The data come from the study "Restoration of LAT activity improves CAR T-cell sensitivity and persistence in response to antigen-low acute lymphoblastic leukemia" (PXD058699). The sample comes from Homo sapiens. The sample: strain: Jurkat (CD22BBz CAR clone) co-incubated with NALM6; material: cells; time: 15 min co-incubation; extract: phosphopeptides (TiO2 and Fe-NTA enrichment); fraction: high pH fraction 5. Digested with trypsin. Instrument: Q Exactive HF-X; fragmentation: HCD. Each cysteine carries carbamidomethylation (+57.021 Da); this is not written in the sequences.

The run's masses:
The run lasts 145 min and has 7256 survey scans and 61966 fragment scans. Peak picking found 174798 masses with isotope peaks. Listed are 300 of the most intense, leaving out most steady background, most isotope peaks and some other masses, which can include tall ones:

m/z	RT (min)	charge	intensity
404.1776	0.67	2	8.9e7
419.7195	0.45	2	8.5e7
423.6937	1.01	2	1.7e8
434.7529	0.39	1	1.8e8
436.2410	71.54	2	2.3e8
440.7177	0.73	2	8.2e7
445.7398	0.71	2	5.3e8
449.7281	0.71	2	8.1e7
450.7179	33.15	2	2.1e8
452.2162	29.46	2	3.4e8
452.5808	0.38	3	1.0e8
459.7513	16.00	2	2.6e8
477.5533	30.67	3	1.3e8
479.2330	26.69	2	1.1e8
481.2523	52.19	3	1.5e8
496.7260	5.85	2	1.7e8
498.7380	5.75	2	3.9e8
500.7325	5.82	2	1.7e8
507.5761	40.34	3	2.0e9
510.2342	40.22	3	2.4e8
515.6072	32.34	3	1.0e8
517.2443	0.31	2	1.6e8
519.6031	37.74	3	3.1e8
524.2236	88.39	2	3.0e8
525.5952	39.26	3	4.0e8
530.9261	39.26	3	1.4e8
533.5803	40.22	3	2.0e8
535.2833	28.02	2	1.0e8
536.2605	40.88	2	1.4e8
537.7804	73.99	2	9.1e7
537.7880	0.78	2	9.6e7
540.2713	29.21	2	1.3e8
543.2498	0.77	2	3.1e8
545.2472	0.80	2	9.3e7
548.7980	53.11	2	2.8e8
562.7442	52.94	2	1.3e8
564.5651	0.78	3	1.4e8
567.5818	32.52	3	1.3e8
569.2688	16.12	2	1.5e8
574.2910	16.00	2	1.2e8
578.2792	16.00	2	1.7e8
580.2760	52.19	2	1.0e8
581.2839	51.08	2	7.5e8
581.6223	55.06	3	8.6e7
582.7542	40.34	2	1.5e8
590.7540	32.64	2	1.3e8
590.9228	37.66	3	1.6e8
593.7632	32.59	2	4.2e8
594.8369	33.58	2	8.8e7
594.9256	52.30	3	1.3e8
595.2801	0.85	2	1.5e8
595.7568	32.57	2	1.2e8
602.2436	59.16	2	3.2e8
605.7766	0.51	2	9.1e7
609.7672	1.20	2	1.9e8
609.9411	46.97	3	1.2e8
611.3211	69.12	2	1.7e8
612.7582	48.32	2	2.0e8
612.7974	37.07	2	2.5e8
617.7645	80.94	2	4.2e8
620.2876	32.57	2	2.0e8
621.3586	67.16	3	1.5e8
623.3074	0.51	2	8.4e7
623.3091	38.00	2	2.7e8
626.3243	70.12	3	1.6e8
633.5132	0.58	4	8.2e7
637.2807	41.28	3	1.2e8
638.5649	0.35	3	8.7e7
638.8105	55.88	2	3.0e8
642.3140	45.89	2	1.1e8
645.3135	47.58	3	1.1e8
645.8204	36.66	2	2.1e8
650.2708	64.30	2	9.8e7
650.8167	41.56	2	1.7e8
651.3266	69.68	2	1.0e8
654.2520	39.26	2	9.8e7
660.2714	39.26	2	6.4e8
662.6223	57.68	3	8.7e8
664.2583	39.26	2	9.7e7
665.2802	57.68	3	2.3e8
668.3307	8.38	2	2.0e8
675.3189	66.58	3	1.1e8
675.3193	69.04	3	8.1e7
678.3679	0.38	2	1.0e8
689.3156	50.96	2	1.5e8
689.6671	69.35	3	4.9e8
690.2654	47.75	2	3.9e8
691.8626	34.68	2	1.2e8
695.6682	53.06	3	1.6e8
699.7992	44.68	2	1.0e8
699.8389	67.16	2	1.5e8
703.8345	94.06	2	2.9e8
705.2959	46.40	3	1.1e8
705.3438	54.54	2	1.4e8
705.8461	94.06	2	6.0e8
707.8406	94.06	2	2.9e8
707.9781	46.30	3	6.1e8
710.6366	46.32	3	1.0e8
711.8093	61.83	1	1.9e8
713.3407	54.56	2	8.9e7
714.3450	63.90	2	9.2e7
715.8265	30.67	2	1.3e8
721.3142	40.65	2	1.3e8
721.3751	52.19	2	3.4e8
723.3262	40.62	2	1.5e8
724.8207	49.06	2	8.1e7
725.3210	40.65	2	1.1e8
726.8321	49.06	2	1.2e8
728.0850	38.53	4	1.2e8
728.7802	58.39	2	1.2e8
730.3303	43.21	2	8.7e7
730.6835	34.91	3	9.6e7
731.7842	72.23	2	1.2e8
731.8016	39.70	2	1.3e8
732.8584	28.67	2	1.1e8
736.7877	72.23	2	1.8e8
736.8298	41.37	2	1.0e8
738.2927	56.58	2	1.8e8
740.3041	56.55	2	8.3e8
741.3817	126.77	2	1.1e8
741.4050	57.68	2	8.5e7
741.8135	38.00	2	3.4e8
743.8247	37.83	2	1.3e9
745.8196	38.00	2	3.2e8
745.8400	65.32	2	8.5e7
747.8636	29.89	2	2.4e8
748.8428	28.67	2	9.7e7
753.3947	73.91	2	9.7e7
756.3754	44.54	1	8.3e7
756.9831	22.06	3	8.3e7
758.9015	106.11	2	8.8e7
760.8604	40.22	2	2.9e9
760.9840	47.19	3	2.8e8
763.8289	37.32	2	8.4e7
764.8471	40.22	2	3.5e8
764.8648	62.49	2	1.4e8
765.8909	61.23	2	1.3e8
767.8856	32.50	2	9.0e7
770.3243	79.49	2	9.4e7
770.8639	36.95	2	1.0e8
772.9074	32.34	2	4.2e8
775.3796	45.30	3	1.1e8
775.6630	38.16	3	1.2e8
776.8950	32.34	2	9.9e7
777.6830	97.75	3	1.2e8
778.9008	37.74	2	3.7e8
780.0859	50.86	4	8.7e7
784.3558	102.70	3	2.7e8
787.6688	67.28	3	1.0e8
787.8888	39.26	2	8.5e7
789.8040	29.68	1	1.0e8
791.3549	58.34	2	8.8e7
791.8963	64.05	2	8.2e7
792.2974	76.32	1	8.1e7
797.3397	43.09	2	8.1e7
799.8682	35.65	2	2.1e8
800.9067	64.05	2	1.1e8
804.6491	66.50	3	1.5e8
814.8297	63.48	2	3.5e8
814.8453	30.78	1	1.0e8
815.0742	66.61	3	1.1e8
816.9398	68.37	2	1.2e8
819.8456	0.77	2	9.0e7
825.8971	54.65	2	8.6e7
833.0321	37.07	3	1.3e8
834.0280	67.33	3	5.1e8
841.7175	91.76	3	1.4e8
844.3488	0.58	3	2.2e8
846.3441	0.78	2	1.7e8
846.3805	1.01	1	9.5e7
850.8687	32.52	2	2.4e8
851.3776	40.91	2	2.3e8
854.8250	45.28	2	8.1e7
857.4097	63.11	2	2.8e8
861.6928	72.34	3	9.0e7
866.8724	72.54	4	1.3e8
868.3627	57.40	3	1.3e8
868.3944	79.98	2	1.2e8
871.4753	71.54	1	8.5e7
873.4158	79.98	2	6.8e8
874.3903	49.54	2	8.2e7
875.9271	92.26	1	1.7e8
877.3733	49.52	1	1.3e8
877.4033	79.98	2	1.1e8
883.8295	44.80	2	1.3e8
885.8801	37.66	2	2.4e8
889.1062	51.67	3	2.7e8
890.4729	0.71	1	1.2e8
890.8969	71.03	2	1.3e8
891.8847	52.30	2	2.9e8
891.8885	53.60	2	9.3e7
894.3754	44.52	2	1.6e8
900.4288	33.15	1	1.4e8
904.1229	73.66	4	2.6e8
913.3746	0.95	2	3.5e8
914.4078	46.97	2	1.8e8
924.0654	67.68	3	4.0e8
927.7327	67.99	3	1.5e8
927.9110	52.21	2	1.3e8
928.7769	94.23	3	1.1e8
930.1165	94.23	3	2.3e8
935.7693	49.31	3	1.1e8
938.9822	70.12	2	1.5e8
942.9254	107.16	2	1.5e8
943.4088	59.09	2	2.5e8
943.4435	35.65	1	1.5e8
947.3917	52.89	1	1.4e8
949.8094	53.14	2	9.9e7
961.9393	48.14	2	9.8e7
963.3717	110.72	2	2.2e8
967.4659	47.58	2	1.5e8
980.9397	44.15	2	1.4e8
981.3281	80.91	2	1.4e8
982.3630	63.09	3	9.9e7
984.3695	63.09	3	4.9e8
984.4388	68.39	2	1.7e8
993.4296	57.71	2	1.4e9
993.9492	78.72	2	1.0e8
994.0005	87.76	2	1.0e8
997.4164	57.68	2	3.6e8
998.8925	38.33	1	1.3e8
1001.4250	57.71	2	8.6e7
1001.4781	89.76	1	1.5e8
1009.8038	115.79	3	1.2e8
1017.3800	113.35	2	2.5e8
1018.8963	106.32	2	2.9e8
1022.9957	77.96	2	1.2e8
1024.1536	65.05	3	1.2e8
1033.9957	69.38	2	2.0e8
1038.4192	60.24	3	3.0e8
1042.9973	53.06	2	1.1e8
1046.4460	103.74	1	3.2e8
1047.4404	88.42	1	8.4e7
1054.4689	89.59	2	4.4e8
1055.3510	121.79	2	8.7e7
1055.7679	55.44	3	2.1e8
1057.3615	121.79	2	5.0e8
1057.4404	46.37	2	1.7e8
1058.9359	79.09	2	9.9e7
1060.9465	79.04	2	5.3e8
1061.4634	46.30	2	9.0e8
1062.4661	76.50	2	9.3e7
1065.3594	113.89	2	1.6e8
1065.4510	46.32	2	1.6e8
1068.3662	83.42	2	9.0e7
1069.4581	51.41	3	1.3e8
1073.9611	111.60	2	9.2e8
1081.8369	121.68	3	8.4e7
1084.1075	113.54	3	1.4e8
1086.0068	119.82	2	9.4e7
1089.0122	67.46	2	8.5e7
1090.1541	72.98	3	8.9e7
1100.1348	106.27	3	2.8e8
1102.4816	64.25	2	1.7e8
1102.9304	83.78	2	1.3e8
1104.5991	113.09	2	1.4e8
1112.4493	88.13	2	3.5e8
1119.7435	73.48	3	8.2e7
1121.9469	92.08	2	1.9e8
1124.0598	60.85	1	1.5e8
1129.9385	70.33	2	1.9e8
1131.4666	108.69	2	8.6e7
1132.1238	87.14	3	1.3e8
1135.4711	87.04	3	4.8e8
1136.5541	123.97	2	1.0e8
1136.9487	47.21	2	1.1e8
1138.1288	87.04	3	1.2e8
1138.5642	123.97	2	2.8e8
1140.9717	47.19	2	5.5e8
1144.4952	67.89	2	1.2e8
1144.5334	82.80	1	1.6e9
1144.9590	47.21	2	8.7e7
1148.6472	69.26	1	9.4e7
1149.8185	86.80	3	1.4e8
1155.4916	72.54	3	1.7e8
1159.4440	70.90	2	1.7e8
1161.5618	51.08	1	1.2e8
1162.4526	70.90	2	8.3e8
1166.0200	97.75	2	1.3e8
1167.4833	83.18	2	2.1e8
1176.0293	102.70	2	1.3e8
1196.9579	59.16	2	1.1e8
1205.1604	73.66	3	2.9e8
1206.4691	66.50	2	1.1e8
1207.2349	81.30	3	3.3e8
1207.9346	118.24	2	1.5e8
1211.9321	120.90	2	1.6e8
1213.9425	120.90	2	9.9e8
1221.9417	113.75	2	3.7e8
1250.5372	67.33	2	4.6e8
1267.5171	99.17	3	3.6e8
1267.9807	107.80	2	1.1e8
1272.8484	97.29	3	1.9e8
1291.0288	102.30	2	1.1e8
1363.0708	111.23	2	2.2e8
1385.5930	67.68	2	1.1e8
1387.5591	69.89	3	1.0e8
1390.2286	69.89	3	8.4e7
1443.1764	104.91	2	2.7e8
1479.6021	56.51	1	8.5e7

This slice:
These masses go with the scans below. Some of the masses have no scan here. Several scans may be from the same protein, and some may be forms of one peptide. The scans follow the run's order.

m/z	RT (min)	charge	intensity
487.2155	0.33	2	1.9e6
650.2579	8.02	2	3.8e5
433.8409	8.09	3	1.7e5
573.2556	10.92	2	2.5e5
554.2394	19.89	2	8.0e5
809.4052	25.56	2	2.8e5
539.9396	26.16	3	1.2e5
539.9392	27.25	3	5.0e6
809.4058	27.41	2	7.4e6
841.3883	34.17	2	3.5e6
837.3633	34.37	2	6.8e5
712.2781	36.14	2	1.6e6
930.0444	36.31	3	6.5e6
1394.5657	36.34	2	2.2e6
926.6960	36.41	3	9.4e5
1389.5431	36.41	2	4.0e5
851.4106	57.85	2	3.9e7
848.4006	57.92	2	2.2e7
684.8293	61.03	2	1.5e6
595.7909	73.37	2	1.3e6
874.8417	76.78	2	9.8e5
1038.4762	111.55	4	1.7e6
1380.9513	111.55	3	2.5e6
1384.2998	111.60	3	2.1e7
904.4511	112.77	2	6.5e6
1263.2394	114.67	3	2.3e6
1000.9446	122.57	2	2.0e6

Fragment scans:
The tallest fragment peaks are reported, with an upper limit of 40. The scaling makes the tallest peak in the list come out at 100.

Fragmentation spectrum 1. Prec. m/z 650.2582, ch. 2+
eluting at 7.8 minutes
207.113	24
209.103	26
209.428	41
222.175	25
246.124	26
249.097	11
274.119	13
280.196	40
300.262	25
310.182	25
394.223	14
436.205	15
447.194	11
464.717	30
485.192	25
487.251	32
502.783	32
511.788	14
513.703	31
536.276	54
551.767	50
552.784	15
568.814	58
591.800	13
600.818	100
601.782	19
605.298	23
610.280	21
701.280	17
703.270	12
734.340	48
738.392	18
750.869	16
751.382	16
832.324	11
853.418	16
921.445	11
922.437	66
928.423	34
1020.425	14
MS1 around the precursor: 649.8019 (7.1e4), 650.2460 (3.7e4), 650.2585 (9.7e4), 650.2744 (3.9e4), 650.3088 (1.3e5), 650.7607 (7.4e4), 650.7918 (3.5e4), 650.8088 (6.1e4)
Fragment ions: y2 +ER[+6.0201] = 310.182; y4 +PE = 536.276; y5 +S[+79.9663] = 703.270; y6 +E = 832.324; y7++ +H = 485.192; y8++ +G = 513.703; b2 +SW = 274.119; y5-H3PO4 = 605.298; y6-H3PO4 = 734.340; y7-H3PO4++ = 436.205; y8-H3PO4 = 928.423; y8-H3PO4++ = 464.717; a2 = 246.124
Possible identities:
1. SWGHES[+79.9663]PEER[+6.0201] (99%)

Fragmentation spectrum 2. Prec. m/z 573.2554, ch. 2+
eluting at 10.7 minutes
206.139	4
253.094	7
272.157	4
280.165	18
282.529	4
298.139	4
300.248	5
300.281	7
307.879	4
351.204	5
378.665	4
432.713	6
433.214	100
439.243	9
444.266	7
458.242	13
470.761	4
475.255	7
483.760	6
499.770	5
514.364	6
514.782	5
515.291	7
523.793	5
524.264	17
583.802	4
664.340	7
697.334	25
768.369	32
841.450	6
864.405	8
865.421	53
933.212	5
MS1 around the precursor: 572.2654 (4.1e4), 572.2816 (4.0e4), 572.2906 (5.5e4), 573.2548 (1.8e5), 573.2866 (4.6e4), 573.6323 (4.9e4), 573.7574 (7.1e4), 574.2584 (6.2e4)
Fragment ions: y5 = 439.243; y7 +EE = 697.334; y8 +A = 768.369; y9 +P = 865.421; y9++ = 433.214; b3-H3PO4 = 280.165; b4-H3PO4 = 351.204; a2 = 253.094; parent-H3PO4++ = 524.264; internal PAE = 298.139
Possible identities:
1. S[+79.9663]LPAEEGSSGK[+4.0251] (85%)

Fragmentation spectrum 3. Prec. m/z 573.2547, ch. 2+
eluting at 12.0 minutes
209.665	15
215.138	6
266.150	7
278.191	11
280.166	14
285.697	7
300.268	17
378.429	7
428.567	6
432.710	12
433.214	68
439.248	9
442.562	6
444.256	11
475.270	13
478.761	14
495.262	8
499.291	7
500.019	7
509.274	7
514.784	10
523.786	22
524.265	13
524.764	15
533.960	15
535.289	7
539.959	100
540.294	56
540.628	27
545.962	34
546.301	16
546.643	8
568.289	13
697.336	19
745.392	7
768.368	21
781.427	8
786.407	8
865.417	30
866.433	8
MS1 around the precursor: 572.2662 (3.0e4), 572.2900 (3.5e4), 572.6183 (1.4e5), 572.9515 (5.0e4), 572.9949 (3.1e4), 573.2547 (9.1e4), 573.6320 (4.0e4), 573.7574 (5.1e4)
The same precursor as scan 2. Recurring here: scan 2's y5, y7, y8, y9 and y9++.
Fragment ions: y5 = 439.248; y6 +E = 568.289; y7 +E = 697.336; y8 +A = 768.368; y9 +P = 865.417; y9++ = 433.214; b3-H3PO4 = 280.166; parent-H3PO4++ = 524.265; parent-H3PO4++ M+1 = 524.764
Possible identities:
1. S[+79.9663]LPAEEGSSGK[+4.0251] (99%)

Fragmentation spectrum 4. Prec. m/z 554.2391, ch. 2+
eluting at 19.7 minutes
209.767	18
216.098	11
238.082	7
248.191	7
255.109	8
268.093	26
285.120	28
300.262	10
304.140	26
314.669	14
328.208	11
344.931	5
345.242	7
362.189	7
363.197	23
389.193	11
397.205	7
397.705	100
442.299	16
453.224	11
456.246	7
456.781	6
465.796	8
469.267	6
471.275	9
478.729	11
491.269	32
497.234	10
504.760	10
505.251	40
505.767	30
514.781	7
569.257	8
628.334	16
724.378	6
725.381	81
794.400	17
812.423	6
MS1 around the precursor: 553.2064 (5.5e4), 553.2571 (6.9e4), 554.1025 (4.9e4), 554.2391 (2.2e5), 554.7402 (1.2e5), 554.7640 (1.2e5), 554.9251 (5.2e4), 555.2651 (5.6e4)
Fragment ions: y2 +FR[+6.0201] = 328.208; y3 +Y = 491.269; y4 +H = 628.334; y4++ = 314.669; y5 +P = 725.381; y5++ = 363.197; b2 +SQ = 216.098; y6-H3PO4 = 794.400; y6-H3PO4++ = 397.705; b3-H3PO4 = 285.120; parent-H3PO4++ = 505.251
Possible identities:
1. SQS[+79.9663]PHYFR[+6.0201] (99%)

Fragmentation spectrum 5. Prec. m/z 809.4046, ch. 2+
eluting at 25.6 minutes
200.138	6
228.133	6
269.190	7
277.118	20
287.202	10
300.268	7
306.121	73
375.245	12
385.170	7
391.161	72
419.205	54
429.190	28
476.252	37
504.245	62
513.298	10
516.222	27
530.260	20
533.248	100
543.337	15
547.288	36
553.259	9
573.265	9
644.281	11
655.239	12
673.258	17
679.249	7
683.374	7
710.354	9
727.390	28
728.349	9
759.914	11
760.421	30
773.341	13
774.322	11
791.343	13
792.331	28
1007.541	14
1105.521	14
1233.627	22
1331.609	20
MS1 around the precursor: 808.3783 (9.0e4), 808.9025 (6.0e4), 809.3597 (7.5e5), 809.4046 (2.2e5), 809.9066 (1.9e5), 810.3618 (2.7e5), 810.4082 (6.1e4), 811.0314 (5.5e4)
Fragment ions: y3 +PPR[+6.0201] = 375.245; y5 +PA = 543.337; y11 = 1105.521; y11++ = 553.259; y13 +PE = 1331.609; b3 +GPK[+4.0251] = 287.202; b5 +PE = 513.298; y11-H3PO4 = 1007.541; y13-H3PO4 = 1233.627; y14-H3PO4++ = 683.374; b3-H2O = 269.190; parent-H3PO4++ = 760.421
Possible identities:
1. GPK[+4.0251]PEPPGSGS[+79.9663]PAPPR[+6.0201] (65%)
2. GPK[+4.0251]PEPPGS[+79.9663]GSPAPPR[+6.0201] (15%)
These differ only in where the modification sits.

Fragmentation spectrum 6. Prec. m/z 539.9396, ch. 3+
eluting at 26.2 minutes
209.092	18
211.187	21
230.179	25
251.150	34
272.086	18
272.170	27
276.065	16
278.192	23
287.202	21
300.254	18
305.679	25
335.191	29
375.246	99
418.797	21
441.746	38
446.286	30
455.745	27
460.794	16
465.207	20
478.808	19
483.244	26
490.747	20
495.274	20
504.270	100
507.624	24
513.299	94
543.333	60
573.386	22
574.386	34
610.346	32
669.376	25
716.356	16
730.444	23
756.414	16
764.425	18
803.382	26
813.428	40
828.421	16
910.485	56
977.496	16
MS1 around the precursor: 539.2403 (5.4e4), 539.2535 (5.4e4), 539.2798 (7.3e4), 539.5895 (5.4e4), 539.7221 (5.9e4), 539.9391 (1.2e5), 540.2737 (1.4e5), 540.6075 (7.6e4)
Fragment ions: y2 +PR[+6.0201] = 278.192; y3 +P = 375.246; y4 +A = 446.286; y5 +P = 543.333; y5++ = 272.170; b3 +GPK[+4.0251] = 287.202; b5 +PE = 513.299; b6 +P = 610.346; b6++ = 305.679; b8 +PG = 764.425; y7-H3PO4 = 669.376; y7-H3PO4++ = 335.191; y8-H3PO4 = 756.414; y9-H3PO4 = 813.428; y10-H3PO4 = 910.485; y10-H3PO4++ = 455.745; y11-H3PO4++ = 504.270; b11-H3PO4 = 977.496; internal PK[+4.0251] = 230.179
Possible identities:
1. GPK[+4.0251]PEPPGSGS[+79.9663]PAPPR[+6.0201] (95%)

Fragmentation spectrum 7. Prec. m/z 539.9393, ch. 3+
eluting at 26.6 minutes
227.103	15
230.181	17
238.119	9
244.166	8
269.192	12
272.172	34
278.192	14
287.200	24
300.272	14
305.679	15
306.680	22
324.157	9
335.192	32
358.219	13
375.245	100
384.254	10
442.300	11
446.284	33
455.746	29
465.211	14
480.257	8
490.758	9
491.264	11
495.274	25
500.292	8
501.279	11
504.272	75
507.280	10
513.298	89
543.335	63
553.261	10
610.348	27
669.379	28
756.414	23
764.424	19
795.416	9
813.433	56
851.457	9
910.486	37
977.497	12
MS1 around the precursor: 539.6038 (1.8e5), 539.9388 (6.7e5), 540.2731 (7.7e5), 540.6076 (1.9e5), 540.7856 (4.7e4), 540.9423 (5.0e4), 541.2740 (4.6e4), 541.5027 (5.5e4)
Same precursor as scan 6 and at about the same time. Recurring here: scan 6's b6, b6++, b8, y2, y3, y4, y5 and y5++.
Fragment ions: y2 +PR[+6.0201] = 278.192; y3 +P = 375.245; y4 +A = 446.284; y5 +P = 543.335; y5++ = 272.172; y11++ = 553.261; b3 +GPK[+4.0251] = 287.200; b4 +P = 384.254; b5 +E = 513.298; b6 +P = 610.348; b6++ = 305.679; b8 +PG = 764.424; b9 +S = 851.457; y3-NH3 = 358.219; y6-H3PO4++ = 306.680; y7-H3PO4 = 669.379; y7-H3PO4++ = 335.192; y8-H3PO4 = 756.414; y9-H3PO4 = 813.433; y10-H3PO4 = 910.486; y10-H3PO4++ = 455.746; y11-H3PO4++ = 504.272; b3-H2O = 269.192; b11-H3PO4 = 977.497; parent-H3PO4+++ = 507.280; internal PE = 227.103; internal PK[+4.0251] = 230.181; internal PEP = 324.157
Possible identities:
1. GPK[+4.0251]PEPPGSGS[+79.9663]PAPPR[+6.0201] (99%)

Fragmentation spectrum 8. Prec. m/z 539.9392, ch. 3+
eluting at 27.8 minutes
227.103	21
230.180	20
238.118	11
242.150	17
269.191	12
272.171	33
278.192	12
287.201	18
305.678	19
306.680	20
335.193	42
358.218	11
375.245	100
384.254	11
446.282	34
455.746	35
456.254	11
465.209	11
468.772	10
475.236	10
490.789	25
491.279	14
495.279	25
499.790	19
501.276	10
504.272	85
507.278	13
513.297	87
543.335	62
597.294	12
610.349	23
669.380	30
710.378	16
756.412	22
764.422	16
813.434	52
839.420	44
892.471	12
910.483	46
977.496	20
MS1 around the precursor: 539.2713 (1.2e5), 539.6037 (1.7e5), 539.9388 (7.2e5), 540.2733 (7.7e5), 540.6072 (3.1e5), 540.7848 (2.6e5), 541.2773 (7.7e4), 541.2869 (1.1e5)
Same precursor as scan 7. Recurring here: that scan's b6, b6++, b8, y2, y3, y4, y5 and y5++.
Fragment ions: y2 +PR[+6.0201] = 278.192; y3 +P = 375.245; y4 +A = 446.282; y5 +P = 543.335; y5++ = 272.171; b3 +GPK[+4.0251] = 287.201; b4 +P = 384.254; b5 +E = 513.297; b6 +P = 610.349; b6++ = 305.678; b8 +PG = 764.422; y3-NH3 = 358.218; y6-H3PO4++ = 306.680; y7-H3PO4 = 669.380; y7-H3PO4++ = 335.193; y8-H3PO4 = 756.412; y9-H3PO4 = 813.434; y10-H3PO4 = 910.483; y10-H3PO4++ = 455.746; y11-H3PO4++ = 504.272; b3-H2O = 269.191; b11-H3PO4 = 977.496; parent-H3PO4+++ = 507.278; internal PE = 227.103; internal PK[+4.0251] = 230.180
Possible identities:
1. GPK[+4.0251]PEPPGSGS[+79.9663]PAPPR[+6.0201] (98%)

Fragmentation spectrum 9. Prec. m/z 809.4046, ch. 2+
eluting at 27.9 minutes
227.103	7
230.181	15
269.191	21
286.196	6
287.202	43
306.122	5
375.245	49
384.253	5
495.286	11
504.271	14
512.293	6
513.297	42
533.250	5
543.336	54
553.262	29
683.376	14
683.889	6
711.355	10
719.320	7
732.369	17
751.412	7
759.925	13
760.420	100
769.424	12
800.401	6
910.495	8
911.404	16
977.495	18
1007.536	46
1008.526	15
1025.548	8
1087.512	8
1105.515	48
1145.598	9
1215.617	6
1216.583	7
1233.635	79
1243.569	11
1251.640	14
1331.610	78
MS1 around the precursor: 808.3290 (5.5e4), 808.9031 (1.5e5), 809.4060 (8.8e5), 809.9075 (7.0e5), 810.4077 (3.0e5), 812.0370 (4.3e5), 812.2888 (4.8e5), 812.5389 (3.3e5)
The same neutral mass as scan 8, at another charge and at about the same time. Recurring here: that scan's b3, b4, b5, y3 and y5.
Fragment ions: y3 +PPR[+6.0201] = 375.245; y5 +PA = 543.336; y9 = 911.404; y11 +PP = 1105.515; y11++ = 553.262; y13 +PE = 1331.610; y14++ +K[+4.0251] = 732.369; b3 +GPK[+4.0251] = 287.202; b4 +P = 384.253; b5 +E = 513.297; b13 = 1243.569; y11-H3PO4 = 1007.536; y11-H2O = 1087.512; y11-H3PO4++ = 504.271; y13-H3PO4 = 1233.635; y14-H3PO4++ = 683.376; b3-H2O = 269.191; b5-H2O = 495.286; b11-H3PO4 = 977.495; b13-H3PO4 = 1145.598; parent-H3PO4++ = 760.420; parent-H2O++ = 800.401; internal PE = 227.103; internal PK[+4.0251] = 230.181
Possible identities:
1. GPK[+4.0251]PEPPGSGS[+79.9663]PAPPR[+6.0201] (95%)
2. GPK[+4.0251]PEPPGS[+79.9663]GSPAPPR[+6.0201] (5%)
These differ only in where the modification sits.

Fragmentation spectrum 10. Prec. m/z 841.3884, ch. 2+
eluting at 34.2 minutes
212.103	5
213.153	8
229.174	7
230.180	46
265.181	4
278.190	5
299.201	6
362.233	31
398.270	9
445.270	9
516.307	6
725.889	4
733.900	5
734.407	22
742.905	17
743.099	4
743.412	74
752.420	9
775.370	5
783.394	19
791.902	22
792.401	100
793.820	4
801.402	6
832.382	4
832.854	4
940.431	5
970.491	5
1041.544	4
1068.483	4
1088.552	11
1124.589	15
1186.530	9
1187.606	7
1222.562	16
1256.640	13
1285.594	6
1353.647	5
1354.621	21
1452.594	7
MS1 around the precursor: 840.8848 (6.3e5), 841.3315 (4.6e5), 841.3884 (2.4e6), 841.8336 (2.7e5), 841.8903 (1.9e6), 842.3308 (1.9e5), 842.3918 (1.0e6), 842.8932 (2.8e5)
Fragment ions: y2 +NK[+4.0251] = 265.181; y3 +P = 362.233; y10 = 1186.530; y11 +V = 1285.594; y12 +S[+79.9663] = 1452.594; b2 +K[+4.0251]P = 230.180; b8 = 940.431; b9 +Q = 1068.483; y4-H3PO4 = 445.270; y5-H3PO4 = 516.307; y10-H3PO4 = 1088.552; y12-H3PO4 = 1354.621; b2-NH3 = 213.153; b3-H3PO4 = 299.201; b4-H3PO4 = 398.270; b10-H3PO4 = 1041.544; b11-H3PO4 = 1222.562; parent-H3PO4++ = 792.401; parent-H2O++ = 832.382; internal PN = 212.103
Possible identities:
1. K[+4.0251]PS[+79.9663]VSEEVQAT[+79.9663]PNK[+4.0251] (95%)

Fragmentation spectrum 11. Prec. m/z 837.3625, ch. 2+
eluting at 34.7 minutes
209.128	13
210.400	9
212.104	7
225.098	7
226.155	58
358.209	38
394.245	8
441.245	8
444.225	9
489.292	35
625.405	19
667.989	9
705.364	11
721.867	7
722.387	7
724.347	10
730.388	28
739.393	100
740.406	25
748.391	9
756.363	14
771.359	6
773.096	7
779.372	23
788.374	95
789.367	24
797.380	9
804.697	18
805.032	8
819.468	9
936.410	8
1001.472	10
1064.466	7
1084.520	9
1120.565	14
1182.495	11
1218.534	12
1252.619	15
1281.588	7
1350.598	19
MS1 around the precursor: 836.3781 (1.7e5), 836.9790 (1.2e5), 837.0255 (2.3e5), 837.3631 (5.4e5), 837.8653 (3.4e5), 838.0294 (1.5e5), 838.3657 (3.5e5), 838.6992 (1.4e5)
Fragment ions: y3 +PNK = 358.209; y10 = 1182.495; b2 +KP = 226.155; b8 = 936.410; b9 +Q = 1064.466; y4-H3PO4 = 441.245; y10-H3PO4 = 1084.520; y12-H3PO4 = 1350.598; b2-NH3 = 209.128; b4-H3PO4 = 394.245; b11-H3PO4 = 1218.534; parent-H3PO4++ = 788.374
Possible identities:
1. KPS[+79.9663]VSEEVQAT[+79.9663]PNK (90%)

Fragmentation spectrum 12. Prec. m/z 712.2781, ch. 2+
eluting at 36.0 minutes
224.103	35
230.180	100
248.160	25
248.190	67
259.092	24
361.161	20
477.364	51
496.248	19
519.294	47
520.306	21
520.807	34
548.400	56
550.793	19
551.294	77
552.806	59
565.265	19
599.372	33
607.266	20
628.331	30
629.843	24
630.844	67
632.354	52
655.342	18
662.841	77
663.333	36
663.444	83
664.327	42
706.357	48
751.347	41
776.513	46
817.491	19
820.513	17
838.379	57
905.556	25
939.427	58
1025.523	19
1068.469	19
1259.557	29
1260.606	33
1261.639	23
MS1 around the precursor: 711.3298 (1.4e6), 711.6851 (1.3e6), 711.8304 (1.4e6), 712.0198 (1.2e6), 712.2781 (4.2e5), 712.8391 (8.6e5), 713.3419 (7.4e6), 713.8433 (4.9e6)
Fragment ions: y4 = 496.248; y5-H3PO4 = 565.265; y6-H3PO4 = 751.347; y7-H3PO4 = 838.379; y8-H3PO4 = 939.427; y9-H3PO4 = 1068.469
Possible identities:
1. GAEETSWS[+79.9663]GEER[+6.0201] (90%)

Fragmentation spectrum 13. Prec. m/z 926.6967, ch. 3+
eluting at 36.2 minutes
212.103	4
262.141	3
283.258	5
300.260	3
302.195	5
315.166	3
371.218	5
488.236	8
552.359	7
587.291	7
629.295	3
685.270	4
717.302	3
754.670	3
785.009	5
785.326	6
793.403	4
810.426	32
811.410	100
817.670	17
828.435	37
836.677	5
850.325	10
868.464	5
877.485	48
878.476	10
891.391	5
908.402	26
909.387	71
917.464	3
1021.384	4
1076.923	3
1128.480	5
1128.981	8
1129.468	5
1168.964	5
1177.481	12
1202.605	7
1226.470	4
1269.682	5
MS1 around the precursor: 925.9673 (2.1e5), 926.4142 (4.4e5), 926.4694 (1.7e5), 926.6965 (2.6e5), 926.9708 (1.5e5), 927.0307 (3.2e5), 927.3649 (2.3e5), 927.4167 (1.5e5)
Fragment ions: y2 +DK = 262.141; y4 +PE = 488.236; y7 +DCS = 850.325; y22++ = 1226.470; y19-H3PO4++ = 1021.384; y22-H3PO4++ = 1177.481; b3-H2O = 212.103; b11-H2O = 1129.468
Possible identities:
1. ATGPPSQNS[+79.9663]NIGTGRGS[+79.9663]EGDCSPEDK (15%)
2. ATGPPSQNS[+79.9663]NIGTGRGSEGDCS[+79.9663]PEDK (10%)
3. ATGPPSQNSNIGTGRGS[+79.9663]EGDCS[+79.9663]PEDK (10%)
4. ATGPPS[+79.9663]QNS[+79.9663]NIGTGRGSEGDCSPEDK (5%)
These differ only in where the modification sits.

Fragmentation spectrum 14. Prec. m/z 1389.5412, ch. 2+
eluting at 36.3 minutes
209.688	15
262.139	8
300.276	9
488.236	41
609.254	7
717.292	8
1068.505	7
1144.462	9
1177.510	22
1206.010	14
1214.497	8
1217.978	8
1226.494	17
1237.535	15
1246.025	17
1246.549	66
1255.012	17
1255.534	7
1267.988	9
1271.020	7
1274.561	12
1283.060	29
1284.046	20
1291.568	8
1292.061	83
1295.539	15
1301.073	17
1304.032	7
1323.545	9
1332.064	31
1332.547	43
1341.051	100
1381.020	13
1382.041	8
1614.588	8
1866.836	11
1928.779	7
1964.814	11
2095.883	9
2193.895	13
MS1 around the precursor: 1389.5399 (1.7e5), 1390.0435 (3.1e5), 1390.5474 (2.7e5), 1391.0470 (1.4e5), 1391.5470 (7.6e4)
Fragment ions: y2 +DK = 262.139; y4 +PE = 488.236; y6-H3PO4 = 717.292; y15-NH3 = 1614.588; parent-NH3++ = 1381.020
Possible identities:
1. ATGPPS[+79.9663]QNSNIGTGRGSEGDCS[+79.9663]PEDK (15%)
2. ATGPPSQNS[+79.9663]NIGTGRGSEGDCS[+79.9663]PEDK (15%)
3. AT[+79.9663]GPPSQNSNIGTGRGSEGDCS[+79.9663]PEDK (15%)
4. ATGPPSQNSNIGTGRGS[+79.9663]EGDCS[+79.9663]PEDK (10%)
These differ only in where the modification sits.

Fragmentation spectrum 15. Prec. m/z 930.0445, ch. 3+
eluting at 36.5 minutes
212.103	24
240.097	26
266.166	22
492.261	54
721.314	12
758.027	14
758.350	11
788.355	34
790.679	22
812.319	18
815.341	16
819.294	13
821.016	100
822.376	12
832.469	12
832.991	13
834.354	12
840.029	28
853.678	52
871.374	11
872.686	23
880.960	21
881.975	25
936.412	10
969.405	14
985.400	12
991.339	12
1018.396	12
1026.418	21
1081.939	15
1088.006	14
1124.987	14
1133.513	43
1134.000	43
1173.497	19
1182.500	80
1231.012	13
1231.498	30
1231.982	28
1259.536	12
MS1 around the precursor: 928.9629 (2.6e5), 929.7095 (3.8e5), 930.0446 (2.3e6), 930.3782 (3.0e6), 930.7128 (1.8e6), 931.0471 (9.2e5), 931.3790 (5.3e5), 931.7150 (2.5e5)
Fragment ions: y2 +DK[+4.0251] = 266.166; y4 +PE = 492.261; y6 +CS[+79.9663] = 819.294; y8 +GD = 991.339; y18++ = 1018.396; y22++ = 1231.498; y23+++ +P = 853.678; y24+++ +G = 872.686; y6-H3PO4 = 721.314; y15-H3PO4++ = 812.319; y18-H3PO4++ = 969.405; y19-H3PO4++ = 1026.418; y22-H3PO4++ = 1182.500; y23-H3PO4++ = 1231.012; y24-H3PO4++ = 1259.536; b3-H2O = 212.103; b9-H2O = 822.376; b10-H2O = 936.412
Possible identities:
1. ATGPPSQNSNIGTGR[+6.0201]GS[+79.9663]EGDCS[+79.9663]PEDK[+4.0251] (55%)
2. ATGPPSQNSNIGT[+79.9663]GR[+6.0201]GSEGDCS[+79.9663]PEDK[+4.0251] (25%)
3. ATGPPSQNS[+79.9663]NIGTGR[+6.0201]GSEGDCS[+79.9663]PEDK[+4.0251] (5%)
These differ only in where the modification sits.

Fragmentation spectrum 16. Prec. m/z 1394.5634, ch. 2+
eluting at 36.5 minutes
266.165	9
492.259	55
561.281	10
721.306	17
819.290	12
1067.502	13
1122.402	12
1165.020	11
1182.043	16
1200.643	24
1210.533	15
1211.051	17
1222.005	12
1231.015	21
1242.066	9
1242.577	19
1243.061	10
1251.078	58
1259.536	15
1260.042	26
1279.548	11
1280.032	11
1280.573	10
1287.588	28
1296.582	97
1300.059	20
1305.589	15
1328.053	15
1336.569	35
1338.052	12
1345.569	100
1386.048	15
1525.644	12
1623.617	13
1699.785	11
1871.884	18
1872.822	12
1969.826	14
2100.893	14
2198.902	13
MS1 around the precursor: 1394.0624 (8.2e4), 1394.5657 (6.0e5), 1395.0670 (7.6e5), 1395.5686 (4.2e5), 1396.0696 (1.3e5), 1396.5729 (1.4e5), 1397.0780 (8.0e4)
Fragment ions: y2 +DK[+4.0251] = 266.165; y4 +PE = 492.259; y6 +CS[+79.9663] = 819.290; b11 = 1067.502; b20 = 1969.826; y5-H3PO4 = 561.281; y6-H3PO4 = 721.306; y15-H3PO4 = 1623.617; y23-H3PO4++ = 1231.015; y24-H3PO4++ = 1259.536; b18-H3PO4 = 1699.785; b20-H3PO4 = 1871.884; b22-H3PO4 = 2198.902; parent-H3PO4++ = 1345.569; parent-NH3++ = 1386.048; y24-H3PO4++ M+1 = 1260.042
Possible identities:
1. ATGPPSQNSNIGTGR[+6.0201]GS[+79.9663]EGDCS[+79.9663]PEDK[+4.0251] (60%)
2. ATGPPSQNSNIGT[+79.9663]GR[+6.0201]GSEGDCS[+79.9663]PEDK[+4.0251] (25%)
These differ only in where the modification sits.

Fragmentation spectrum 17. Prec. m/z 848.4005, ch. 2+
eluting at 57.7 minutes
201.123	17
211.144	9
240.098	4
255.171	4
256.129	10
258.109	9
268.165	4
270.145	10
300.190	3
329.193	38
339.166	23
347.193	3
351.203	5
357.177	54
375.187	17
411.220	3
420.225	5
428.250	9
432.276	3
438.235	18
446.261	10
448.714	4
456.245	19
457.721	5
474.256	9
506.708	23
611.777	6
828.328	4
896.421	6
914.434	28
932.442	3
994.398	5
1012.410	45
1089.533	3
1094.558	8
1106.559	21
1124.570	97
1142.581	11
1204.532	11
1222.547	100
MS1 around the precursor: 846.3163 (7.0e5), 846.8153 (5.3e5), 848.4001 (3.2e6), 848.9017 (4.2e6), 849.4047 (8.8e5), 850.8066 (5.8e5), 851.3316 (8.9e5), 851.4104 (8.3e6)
Fragment ions: y3 +PGR = 329.193; y8 = 828.328; y10 +PS = 1012.410; y10++ = 506.708; y12 +PL = 1222.547; y12++ = 611.777; b2 +VT = 201.123; b4 +SS = 375.187; b5 +V = 474.256; y10-H3PO4 = 914.434; y10-H2O = 994.398; y10-H3PO4++ = 457.721; y12-H3PO4 = 1124.570; y12-H2O = 1204.532; b3-H2O = 270.145; b4-H2O = 357.177; b5-H2O = 456.245; a4 = 347.193; a5 = 446.261; internal PL = 211.144
Possible identities:
1. VTSSVPLPSGSTSS[+79.9663]PGR (70%)
2. VTSSVPLPSGSTS[+79.9663]SPGR (5%)
3. VTSSVPLPSGS[+79.9663]TSSPGR (5%)
4. VTSSVPLPSGST[+79.9663]SSPGR (5%)
These differ only in where the modification sits.

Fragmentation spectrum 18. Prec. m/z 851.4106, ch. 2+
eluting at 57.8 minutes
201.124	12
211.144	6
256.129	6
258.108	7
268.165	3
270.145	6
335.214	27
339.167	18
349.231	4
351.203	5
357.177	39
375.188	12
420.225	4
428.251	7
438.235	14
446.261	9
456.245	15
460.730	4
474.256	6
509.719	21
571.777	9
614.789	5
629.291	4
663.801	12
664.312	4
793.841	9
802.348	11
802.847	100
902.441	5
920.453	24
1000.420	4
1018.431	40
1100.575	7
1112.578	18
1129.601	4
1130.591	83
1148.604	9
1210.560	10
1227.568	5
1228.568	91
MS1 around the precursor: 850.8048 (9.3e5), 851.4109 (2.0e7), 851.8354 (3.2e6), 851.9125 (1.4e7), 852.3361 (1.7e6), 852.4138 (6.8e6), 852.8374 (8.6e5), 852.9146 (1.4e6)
Fragment ions: y3 +PGR[+6.0201] = 335.214; y10 = 1018.431; y10++ = 509.719; y12 +PL = 1228.568; y12++ = 614.789; b2 +VT = 201.124; b4 +SS = 375.188; b5 +V = 474.256; y10-H3PO4 = 920.453; y10-H2O = 1000.420; y10-H3PO4++ = 460.730; y12-H3PO4 = 1130.591; y12-H2O = 1210.560; b3-H2O = 270.145; b4-H2O = 357.177; b5-H2O = 456.245; a5 = 446.261; internal PL = 211.144
Possible identities:
1. VTSSVPLPSGSTSS[+79.9663]PGR[+6.0201] (60%)
2. VTSSVPLPSGSTS[+79.9663]SPGR[+6.0201] (10%)
3. VTSSVPLPSGS[+79.9663]TSSPGR[+6.0201] (10%)
4. VTSSVPLPSGST[+79.9663]SSPGR[+6.0201] (5%)
These differ only in where the modification sits.

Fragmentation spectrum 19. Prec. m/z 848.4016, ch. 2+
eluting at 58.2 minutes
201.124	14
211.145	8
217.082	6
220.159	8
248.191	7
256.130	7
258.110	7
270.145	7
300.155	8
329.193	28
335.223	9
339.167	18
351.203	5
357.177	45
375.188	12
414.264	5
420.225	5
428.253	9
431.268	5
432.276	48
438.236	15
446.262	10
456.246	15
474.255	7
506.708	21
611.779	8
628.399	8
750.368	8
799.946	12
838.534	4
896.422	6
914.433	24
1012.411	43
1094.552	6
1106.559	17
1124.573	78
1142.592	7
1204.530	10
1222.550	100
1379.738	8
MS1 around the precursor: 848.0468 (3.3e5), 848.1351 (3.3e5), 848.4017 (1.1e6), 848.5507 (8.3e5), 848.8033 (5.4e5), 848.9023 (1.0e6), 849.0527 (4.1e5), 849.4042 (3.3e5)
Fragment ions: y3 +PGR = 329.193; y10 = 1012.411; y10++ = 506.708; y12 +PL = 1222.550; y12++ = 611.779; b2 +VT = 201.124; b4 +SS = 375.188; b5 +V = 474.255; y10-H3PO4 = 914.433; y12-H3PO4 = 1124.573; y12-H2O = 1204.530; b3-H2O = 270.145; b4-H2O = 357.177; b5-H2O = 456.246; a5 = 446.262; internal PL = 211.145
Possible identities:
1. VTSSVPLPSGSTSS[+79.9663]PGR (55%)
2. VTSSVPLPSGSTS[+79.9663]SPGR (10%)
3. VTSSVPLPSGS[+79.9663]TSSPGR (10%)
4. VTSSVPLPS[+79.9663]GSTSSPGR (5%)
These differ only in where the modification sits.

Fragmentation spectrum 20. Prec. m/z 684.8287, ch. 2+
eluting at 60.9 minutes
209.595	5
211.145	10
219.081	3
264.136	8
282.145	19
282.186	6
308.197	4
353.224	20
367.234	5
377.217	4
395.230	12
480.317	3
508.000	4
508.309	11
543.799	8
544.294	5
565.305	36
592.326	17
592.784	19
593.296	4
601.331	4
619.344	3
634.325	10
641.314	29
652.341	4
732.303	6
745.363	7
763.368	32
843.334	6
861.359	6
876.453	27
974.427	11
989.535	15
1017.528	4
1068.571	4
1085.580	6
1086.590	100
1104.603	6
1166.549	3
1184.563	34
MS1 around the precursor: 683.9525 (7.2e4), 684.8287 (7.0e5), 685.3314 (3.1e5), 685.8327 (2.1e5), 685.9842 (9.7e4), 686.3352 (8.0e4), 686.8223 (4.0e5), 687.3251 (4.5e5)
Fragment ions: y2 +TR[+6.0201] = 282.186; y3 +A = 353.224; y5 +PD = 565.305; y6 +S[+79.9663] = 732.303; y8 +LE = 974.427; y10 +PL = 1184.563; y10++ = 592.784; y11++ +P = 641.314; b3 +SPP = 282.145; b4 +L = 395.230; b5 +L = 508.309; y6-H3PO4 = 634.325; y7-H3PO4 = 763.368; y7-H2O = 843.334; y8-H3PO4 = 876.453; y9-H3PO4 = 989.535; y10-H3PO4 = 1086.590; y10-H2O = 1166.549; y10-H3PO4++ = 543.799; y11-H3PO4++ = 592.326; b3-H2O = 264.136; b4-H2O = 377.217; b6-H2O = 619.344; a4 = 367.234; a5 = 480.317; internal PL = 211.145; internal PPL = 308.197
Possible identities:
1. SPPLLES[+79.9663]PDATR[+6.0201] (99%)

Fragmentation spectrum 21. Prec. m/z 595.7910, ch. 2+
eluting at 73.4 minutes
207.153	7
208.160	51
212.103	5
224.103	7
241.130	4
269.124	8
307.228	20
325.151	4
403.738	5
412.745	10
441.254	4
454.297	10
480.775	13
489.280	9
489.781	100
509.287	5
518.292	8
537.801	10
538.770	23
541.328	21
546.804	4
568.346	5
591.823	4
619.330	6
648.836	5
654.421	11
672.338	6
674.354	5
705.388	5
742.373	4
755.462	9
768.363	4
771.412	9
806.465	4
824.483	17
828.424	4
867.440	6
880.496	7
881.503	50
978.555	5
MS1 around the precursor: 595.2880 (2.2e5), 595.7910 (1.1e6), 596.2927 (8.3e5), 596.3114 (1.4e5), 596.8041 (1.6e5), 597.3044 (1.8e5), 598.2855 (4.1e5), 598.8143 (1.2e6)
Fragment ions: y2 +GK[+4.0251] = 208.160; y3 +V = 307.228; y4 +F = 454.297; y5 +S = 541.328; y7 +TL = 755.462; y10++ +PGS[+79.9663] = 538.770; b3 +GGP = 212.103; b4 +G = 269.124; y8-H3PO4 = 824.483; y8-H3PO4++ = 412.745; y9-H3PO4 = 881.503; y9-H3PO4++ = 441.254; y10-H3PO4 = 978.555; y10-H3PO4++ = 489.781; y11-H3PO4++ = 518.292; a4 = 241.130; parent-H3PO4++ = 546.804
Possible identities:
1. GGPGS[+79.9663]TLSFVGK[+4.0251] (95%)

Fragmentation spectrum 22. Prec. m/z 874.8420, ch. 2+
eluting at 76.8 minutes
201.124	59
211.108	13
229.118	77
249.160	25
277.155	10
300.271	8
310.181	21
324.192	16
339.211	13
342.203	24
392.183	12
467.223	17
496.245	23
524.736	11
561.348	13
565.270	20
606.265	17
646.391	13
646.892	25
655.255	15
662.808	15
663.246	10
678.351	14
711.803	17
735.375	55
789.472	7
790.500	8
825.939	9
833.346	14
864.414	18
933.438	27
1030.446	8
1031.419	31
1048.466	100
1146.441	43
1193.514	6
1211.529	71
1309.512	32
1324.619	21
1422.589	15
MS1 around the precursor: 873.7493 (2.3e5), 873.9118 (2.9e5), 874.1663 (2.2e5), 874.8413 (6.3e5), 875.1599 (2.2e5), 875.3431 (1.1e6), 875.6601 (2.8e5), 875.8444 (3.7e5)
Fragment ions: y2 +ER[+6.0201] = 310.181; y4 +GE = 496.245; y5 +S[+79.9663] = 663.246; y7 +GL = 833.346; b2 +EV = 229.118; b3 +L = 342.203; y5-H3PO4 = 565.270; y6-H3PO4 = 678.351; y7-H3PO4 = 735.375; y8-H3PO4 = 864.414; y9-H3PO4 = 1031.419; y10-H3PO4 = 1146.441; y11-H3PO4 = 1309.512; y11-H3PO4++ = 655.255; y12-H3PO4 = 1422.589; y12-H3PO4++ = 711.803; b2-H2O = 211.108; b3-H2O = 324.192; a2 = 201.124; internal LY-CO = 249.160; internal LY = 277.155; internal LYD = 392.183
Possible identities:
1. EVLYDS[+79.9663]EGLS[+79.9663]GEER[+6.0201] (99%)

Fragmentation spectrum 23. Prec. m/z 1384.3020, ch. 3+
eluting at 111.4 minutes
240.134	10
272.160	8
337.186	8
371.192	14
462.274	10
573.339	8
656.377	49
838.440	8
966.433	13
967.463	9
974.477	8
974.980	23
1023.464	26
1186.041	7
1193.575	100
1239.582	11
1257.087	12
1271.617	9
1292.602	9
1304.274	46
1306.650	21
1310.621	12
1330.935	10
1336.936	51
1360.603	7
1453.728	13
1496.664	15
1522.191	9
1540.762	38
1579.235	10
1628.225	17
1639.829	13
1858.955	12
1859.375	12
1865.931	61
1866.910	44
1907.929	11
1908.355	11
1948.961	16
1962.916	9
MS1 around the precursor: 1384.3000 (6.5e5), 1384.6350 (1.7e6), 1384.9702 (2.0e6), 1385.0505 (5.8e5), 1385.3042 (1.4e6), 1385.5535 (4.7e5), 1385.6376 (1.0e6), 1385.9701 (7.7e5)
Fragment ions: y8 = 838.440; y9 +E = 967.463; y11 +PE = 1193.575; y12 +L = 1306.650; y13 +F = 1453.728; y14 +S = 1540.762; y15 +V = 1639.829; y17 +PE = 1865.931; y22++ = 1257.087; y27++ = 1522.191; y29++ +PD = 1628.225; y36+++ = 1336.936; b3 +AAP = 240.134; b4 +P = 337.186; y18-H3PO4 = 1948.961; y18-H3PO4++ = 974.980; y29-H3PO4++ = 1579.235; internal PPPPAL = 573.339
Possible identities:
1. AAPPPPALT[+79.9663]PDSQTVDSSCK[+4.0251]T[+79.9663]PEVSFLPEEATEEAGVR[+6.0201] (70%)
2. AAPPPPALT[+79.9663]PDSQTVDSS[+79.9663]CK[+4.0251]TPEVSFLPEEATEEAGVR[+6.0201] (5%)
3. AAPPPPALT[+79.9663]PDSQTVDS[+79.9663]SCK[+4.0251]TPEVSFLPEEATEEAGVR[+6.0201] (5%)
These differ only in where the modification sits.

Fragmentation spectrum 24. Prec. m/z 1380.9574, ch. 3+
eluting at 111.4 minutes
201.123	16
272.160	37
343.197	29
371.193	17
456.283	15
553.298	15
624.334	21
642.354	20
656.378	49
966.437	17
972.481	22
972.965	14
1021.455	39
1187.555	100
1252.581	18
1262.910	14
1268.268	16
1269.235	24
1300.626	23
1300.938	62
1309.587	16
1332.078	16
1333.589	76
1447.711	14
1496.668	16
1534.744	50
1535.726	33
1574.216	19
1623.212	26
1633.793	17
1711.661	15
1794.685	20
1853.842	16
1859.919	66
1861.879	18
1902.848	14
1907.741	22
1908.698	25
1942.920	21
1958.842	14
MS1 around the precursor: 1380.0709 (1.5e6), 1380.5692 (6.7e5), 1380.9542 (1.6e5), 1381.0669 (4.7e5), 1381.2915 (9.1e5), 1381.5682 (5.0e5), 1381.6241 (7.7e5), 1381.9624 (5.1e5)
Fragment ions: y11 = 1187.555; y12 +L = 1300.626; y13 +F = 1447.711; y14 +S = 1534.744; y15 +V = 1633.793; y17 +PE = 1859.919; y23++ = 1309.587; y29++ = 1623.212; y34++ = 1902.848; y36+++ +PP = 1333.589; y18-H2O = 1942.920; y18-NH3++ = 972.481; y29-H3PO4++ = 1574.216; y34-H3PO4++ = 1853.842
Possible identities:
1. AAPPPPALT[+79.9663]PDSQTVDS[+79.9663]SCKTPEVSFLPEEATEEAGVR (15%)
2. AAPPPPALT[+79.9663]PDSQTVDSSCKT[+79.9663]PEVSFLPEEATEEAGVR (15%)
3. AAPPPPALT[+79.9663]PDSQTVDSS[+79.9663]CKTPEVSFLPEEATEEAGVR (15%)
4. AAPPPPALT[+79.9663]PDS[+79.9663]QTVDSSCKTPEVSFLPEEATEEAGVR (5%)
These differ only in where the modification sits.

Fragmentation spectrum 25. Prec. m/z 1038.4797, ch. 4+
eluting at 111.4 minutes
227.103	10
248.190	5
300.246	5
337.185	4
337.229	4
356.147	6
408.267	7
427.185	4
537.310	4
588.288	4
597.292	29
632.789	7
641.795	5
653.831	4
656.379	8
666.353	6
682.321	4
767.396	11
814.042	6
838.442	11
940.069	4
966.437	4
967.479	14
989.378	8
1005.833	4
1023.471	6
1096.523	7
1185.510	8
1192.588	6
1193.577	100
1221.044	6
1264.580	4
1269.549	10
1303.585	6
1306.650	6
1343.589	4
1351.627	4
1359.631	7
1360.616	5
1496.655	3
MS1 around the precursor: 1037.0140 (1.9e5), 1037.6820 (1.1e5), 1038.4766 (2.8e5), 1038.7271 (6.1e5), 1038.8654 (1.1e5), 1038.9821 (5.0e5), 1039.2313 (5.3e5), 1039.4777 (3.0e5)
Fragment ions: y3 +GVR[+6.0201] = 337.229; y4 +A = 408.267; y5 +E = 537.310; y6 +E = 666.353; y7 +T = 767.396; y8 +A = 838.442; y9 +E = 967.479; y10 +E = 1096.523; y11 +P = 1193.577; y11++ = 597.292; y12 +L = 1306.650; y12++ = 653.831; y37+++ = 1360.616; b4 = 337.185; y11-H2O++ = 588.288; internal PE = 227.103; internal PEE = 356.147; internal PEEA = 427.185
Possible identities:
1. AAPPPPALT[+79.9663]PDSQTVDSSCK[+4.0251]T[+79.9663]PEVSFLPEEATEEAGVR[+6.0201] (15%)
2. AAPPPPALT[+79.9663]PDSQTVDSS[+79.9663]CK[+4.0251]TPEVSFLPEEATEEAGVR[+6.0201] (10%)
3. AAPPPPALT[+79.9663]PDSQTVDS[+79.9663]SCK[+4.0251]TPEVSFLPEEATEEAGVR[+6.0201] (10%)
4. AAPPPPALT[+79.9663]PDS[+79.9663]QTVDSSCK[+4.0251]TPEVSFLPEEATEEAGVR[+6.0201] (5%)
These differ only in where the modification sits.

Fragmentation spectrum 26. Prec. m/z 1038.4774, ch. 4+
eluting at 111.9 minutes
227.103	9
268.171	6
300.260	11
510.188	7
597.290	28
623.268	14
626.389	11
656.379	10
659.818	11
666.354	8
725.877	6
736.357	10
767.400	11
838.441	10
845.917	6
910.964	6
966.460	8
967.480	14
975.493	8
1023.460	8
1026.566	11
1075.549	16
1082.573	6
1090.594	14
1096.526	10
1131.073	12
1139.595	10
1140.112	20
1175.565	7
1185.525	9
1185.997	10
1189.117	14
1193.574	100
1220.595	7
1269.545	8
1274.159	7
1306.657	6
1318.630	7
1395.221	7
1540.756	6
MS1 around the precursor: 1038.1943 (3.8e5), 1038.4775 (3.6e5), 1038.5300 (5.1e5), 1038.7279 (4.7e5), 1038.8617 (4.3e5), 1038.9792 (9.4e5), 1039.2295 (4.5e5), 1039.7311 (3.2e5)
Fragment ions: y6 = 666.354; y7 +T = 767.400; y8 +A = 838.441; y9 +E = 967.480; y10 +E = 1096.526; y11 +P = 1193.574; y11++ = 597.290; y12 +L = 1306.657; y14 +SF = 1540.756; y11-H2O = 1175.565; internal PE = 227.103
Possible identities:
1. AAPPPPALT[+79.9663]PDSQTVDSSCK[+4.0251]T[+79.9663]PEVSFLPEEATEEAGVR[+6.0201] (15%)
2. AAPPPPALT[+79.9663]PDSQTVDSS[+79.9663]CK[+4.0251]TPEVSFLPEEATEEAGVR[+6.0201] (5%)
3. AAPPPPALT[+79.9663]PDSQTVDS[+79.9663]SCK[+4.0251]TPEVSFLPEEATEEAGVR[+6.0201] (5%)
4. AAPPPPALT[+79.9663]PDS[+79.9663]QTVDSSCK[+4.0251]TPEVSFLPEEATEEAGVR[+6.0201] (5%)
These differ only in where the modification sits.

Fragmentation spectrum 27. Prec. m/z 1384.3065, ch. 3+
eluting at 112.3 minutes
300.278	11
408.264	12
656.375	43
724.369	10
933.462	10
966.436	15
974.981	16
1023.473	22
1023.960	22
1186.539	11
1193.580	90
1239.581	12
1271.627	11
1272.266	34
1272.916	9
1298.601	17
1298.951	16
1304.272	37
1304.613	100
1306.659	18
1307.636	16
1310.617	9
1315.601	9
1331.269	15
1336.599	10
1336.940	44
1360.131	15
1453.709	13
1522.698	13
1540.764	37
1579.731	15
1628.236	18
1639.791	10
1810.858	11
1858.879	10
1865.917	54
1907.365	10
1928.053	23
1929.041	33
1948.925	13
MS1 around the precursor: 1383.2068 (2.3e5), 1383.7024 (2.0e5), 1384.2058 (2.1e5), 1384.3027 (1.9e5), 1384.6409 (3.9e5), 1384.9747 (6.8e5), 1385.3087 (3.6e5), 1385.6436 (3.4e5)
Fragment ions: y4 = 408.264; y11 = 1193.580; y12 +L = 1306.659; y13 +F = 1453.709; y14 +S = 1540.764; y17 +PEV = 1865.917; y17++ = 933.462; y18++ +T[+79.9663] = 1023.960; y28++ = 1579.731; y29++ +P = 1628.236; y36+++ = 1336.940; y18-H3PO4 = 1948.925; y18-H3PO4++ = 974.981; y35-H3PO4++ = 1907.365; b35-H3PO4++ = 1858.879
Possible identities:
1. AAPPPPALT[+79.9663]PDSQTVDSSCK[+4.0251]T[+79.9663]PEVSFLPEEATEEAGVR[+6.0201] (30%)
2. AAPPPPALT[+79.9663]PDSQTVDS[+79.9663]SCK[+4.0251]TPEVSFLPEEATEEAGVR[+6.0201] (15%)
3. AAPPPPALT[+79.9663]PDSQTVDSS[+79.9663]CK[+4.0251]TPEVSFLPEEATEEAGVR[+6.0201] (15%)
4. AAPPPPALT[+79.9663]PDS[+79.9663]QTVDSSCK[+4.0251]TPEVSFLPEEATEEAGVR[+6.0201] (15%)
These differ only in where the modification sits.

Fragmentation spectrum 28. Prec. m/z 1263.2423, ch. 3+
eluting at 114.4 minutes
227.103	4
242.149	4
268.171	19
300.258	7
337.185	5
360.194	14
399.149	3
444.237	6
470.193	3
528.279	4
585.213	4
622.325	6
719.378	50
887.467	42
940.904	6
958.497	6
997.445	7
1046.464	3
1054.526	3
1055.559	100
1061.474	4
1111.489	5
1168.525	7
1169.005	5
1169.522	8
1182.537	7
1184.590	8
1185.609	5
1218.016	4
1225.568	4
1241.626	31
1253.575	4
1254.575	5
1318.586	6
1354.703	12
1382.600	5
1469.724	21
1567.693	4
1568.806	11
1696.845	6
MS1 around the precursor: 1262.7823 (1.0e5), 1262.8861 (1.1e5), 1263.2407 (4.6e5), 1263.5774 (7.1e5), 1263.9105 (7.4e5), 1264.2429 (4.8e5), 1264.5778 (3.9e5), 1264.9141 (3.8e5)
Fragment ions: y2 +SR[+6.0201] = 268.171; y6 = 622.325; y7 +P = 719.378; y7++ = 360.194; y9 +PA = 887.467; y9++ = 444.237; y10 +A = 958.497; y11 +P = 1055.559; y11++ = 528.279; y12 +E = 1184.590; y13 +G = 1241.626; y14 +L = 1354.703; y15 +D = 1469.724; y16 +V = 1568.806; y17 +Q = 1696.845; b5 = 470.193; b6 +D = 585.213; b11 = 1182.537; b12 +A = 1253.575; b13 +E = 1382.600; b19-H3PO4++ = 940.904; b20-H3PO4++ = 997.445; b21-H3PO4++ = 1061.474; b23-H3PO4++ = 1168.525; internal PE = 227.103; internal LQ = 242.149; internal PAPA = 337.185; internal PEGD = 399.149; b12 M+1 = 1254.575
Possible identities:
1. APEGDDFLSLHAES[+79.9663]DGEGALQVDLGEPAPAPPAADSR[+6.0201] (98%)

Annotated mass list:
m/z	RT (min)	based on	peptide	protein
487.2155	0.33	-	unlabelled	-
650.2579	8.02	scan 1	SWGHES[+79.9663]PEER[+6.0201]	GPATCH8
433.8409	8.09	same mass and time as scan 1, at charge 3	SWGHES[+79.9663]PEER[+6.0201]	GPATCH8
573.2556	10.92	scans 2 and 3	S[+79.9663]LPAEEGSSGK[+4.0251]	GPATCH8
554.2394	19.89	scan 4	SQS[+79.9663]PHYFR[+6.0201]	GPATCH8
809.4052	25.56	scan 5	GPK[+4.0251]PEPPGSGS[+79.9663]PAPPR[+6.0201] (site uncertain)	GPATCH8
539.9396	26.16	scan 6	GPK[+4.0251]PEPPGSGS[+79.9663]PAPPR[+6.0201]	GPATCH8
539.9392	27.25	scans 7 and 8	GPK[+4.0251]PEPPGSGS[+79.9663]PAPPR[+6.0201]	GPATCH8
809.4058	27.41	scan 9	GPK[+4.0251]PEPPGSGS[+79.9663]PAPPR[+6.0201] (site uncertain)	GPATCH8
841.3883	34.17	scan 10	K[+4.0251]PS[+79.9663]VSEEVQAT[+79.9663]PNK[+4.0251]	GPATCH8
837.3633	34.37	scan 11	KPS[+79.9663]VSEEVQAT[+79.9663]PNK	GPATCH8
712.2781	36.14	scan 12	GAEETSWS[+79.9663]GEER[+6.0201]	SCAF1
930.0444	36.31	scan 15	ATGPPSQNSNIGTGR[+6.0201]GS[+79.9663]EGDCS[+79.9663]PEDK[+4.0251] (site uncertain)	GPATCH8
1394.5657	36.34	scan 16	ATGPPSQNSNIGTGR[+6.0201]GS[+79.9663]EGDCS[+79.9663]PEDK[+4.0251] (site uncertain)	GPATCH8
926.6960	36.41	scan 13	ATGPPSQNS[+79.9663]NIGTGRGS[+79.9663]EGDCSPEDK (only a guess)	GPATCH8, if the peptide is right
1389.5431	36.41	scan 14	ATGPPS[+79.9663]QNSNIGTGRGSEGDCS[+79.9663]PEDK (only a guess)	GPATCH8, if the peptide is right
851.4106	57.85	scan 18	VTSSVPLPSGSTSS[+79.9663]PGR[+6.0201] (site uncertain)	SNX17
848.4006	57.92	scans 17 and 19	VTSSVPLPSGSTSS[+79.9663]PGR (site uncertain)	SNX17
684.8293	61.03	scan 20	SPPLLES[+79.9663]PDATR[+6.0201]	SNX17
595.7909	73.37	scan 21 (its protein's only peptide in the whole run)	GGPGS[+79.9663]TLSFVGK[+4.0251]	TRIR (rests on one peptide)
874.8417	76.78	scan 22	EVLYDS[+79.9663]EGLS[+79.9663]GEER[+6.0201]	SCAF1
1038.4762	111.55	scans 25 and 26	AAPPPPALT[+79.9663]PDSQTVDSSCK[+4.0251]T[+79.9663]PEVSFLPEEATEEAGVR[+6.0201] (only a guess)	SCAF1, if the peptide is right
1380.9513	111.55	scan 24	AAPPPPALT[+79.9663]PDSQTVDS[+79.9663]SCKTPEVSFLPEEATEEAGVR (only a guess)	SCAF1, if the peptide is right
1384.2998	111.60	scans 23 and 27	AAPPPPALT[+79.9663]PDSQTVDSSCK[+4.0251]T[+79.9663]PEVSFLPEEATEEAGVR[+6.0201] (uncertain)	SCAF1, if the peptide is right
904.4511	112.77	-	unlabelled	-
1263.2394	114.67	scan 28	APEGDDFLSLHAES[+79.9663]DGEGALQVDLGEPAPAPPAADSR[+6.0201]	SCAF1
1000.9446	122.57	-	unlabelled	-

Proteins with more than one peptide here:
- Scans 1, 2, 3, 4, 5, 6, 7, 8, 9, 10, 11, 15 and 16: 6 peptides of G patch domain-containing protein 8 (GPATCH8, Q9UKJ3). These scans cover residues 730-745, 758-768, 1009-1018, 1033-1040, 1060-1085 and 1105-1118 of its 1502 residues. Scans 13 and 14 may belong here too.
- Scans 12, 22 and 28: 3 peptides of Splicing factor, arginine/serine-rich 19 (SCAF1, Q9H7N4). These scans cover residues 440-476, 729-742 and 958-969 of its 1312 residues. Scans 23, 24, 25, 26 and 27 may belong here too.
- Scans 17, 18, 19 and 20: 2 peptides of Sorting nexin-17 (SNX17, Q15036). These scans cover residues 323-339 and 415-426 of its 470 residues.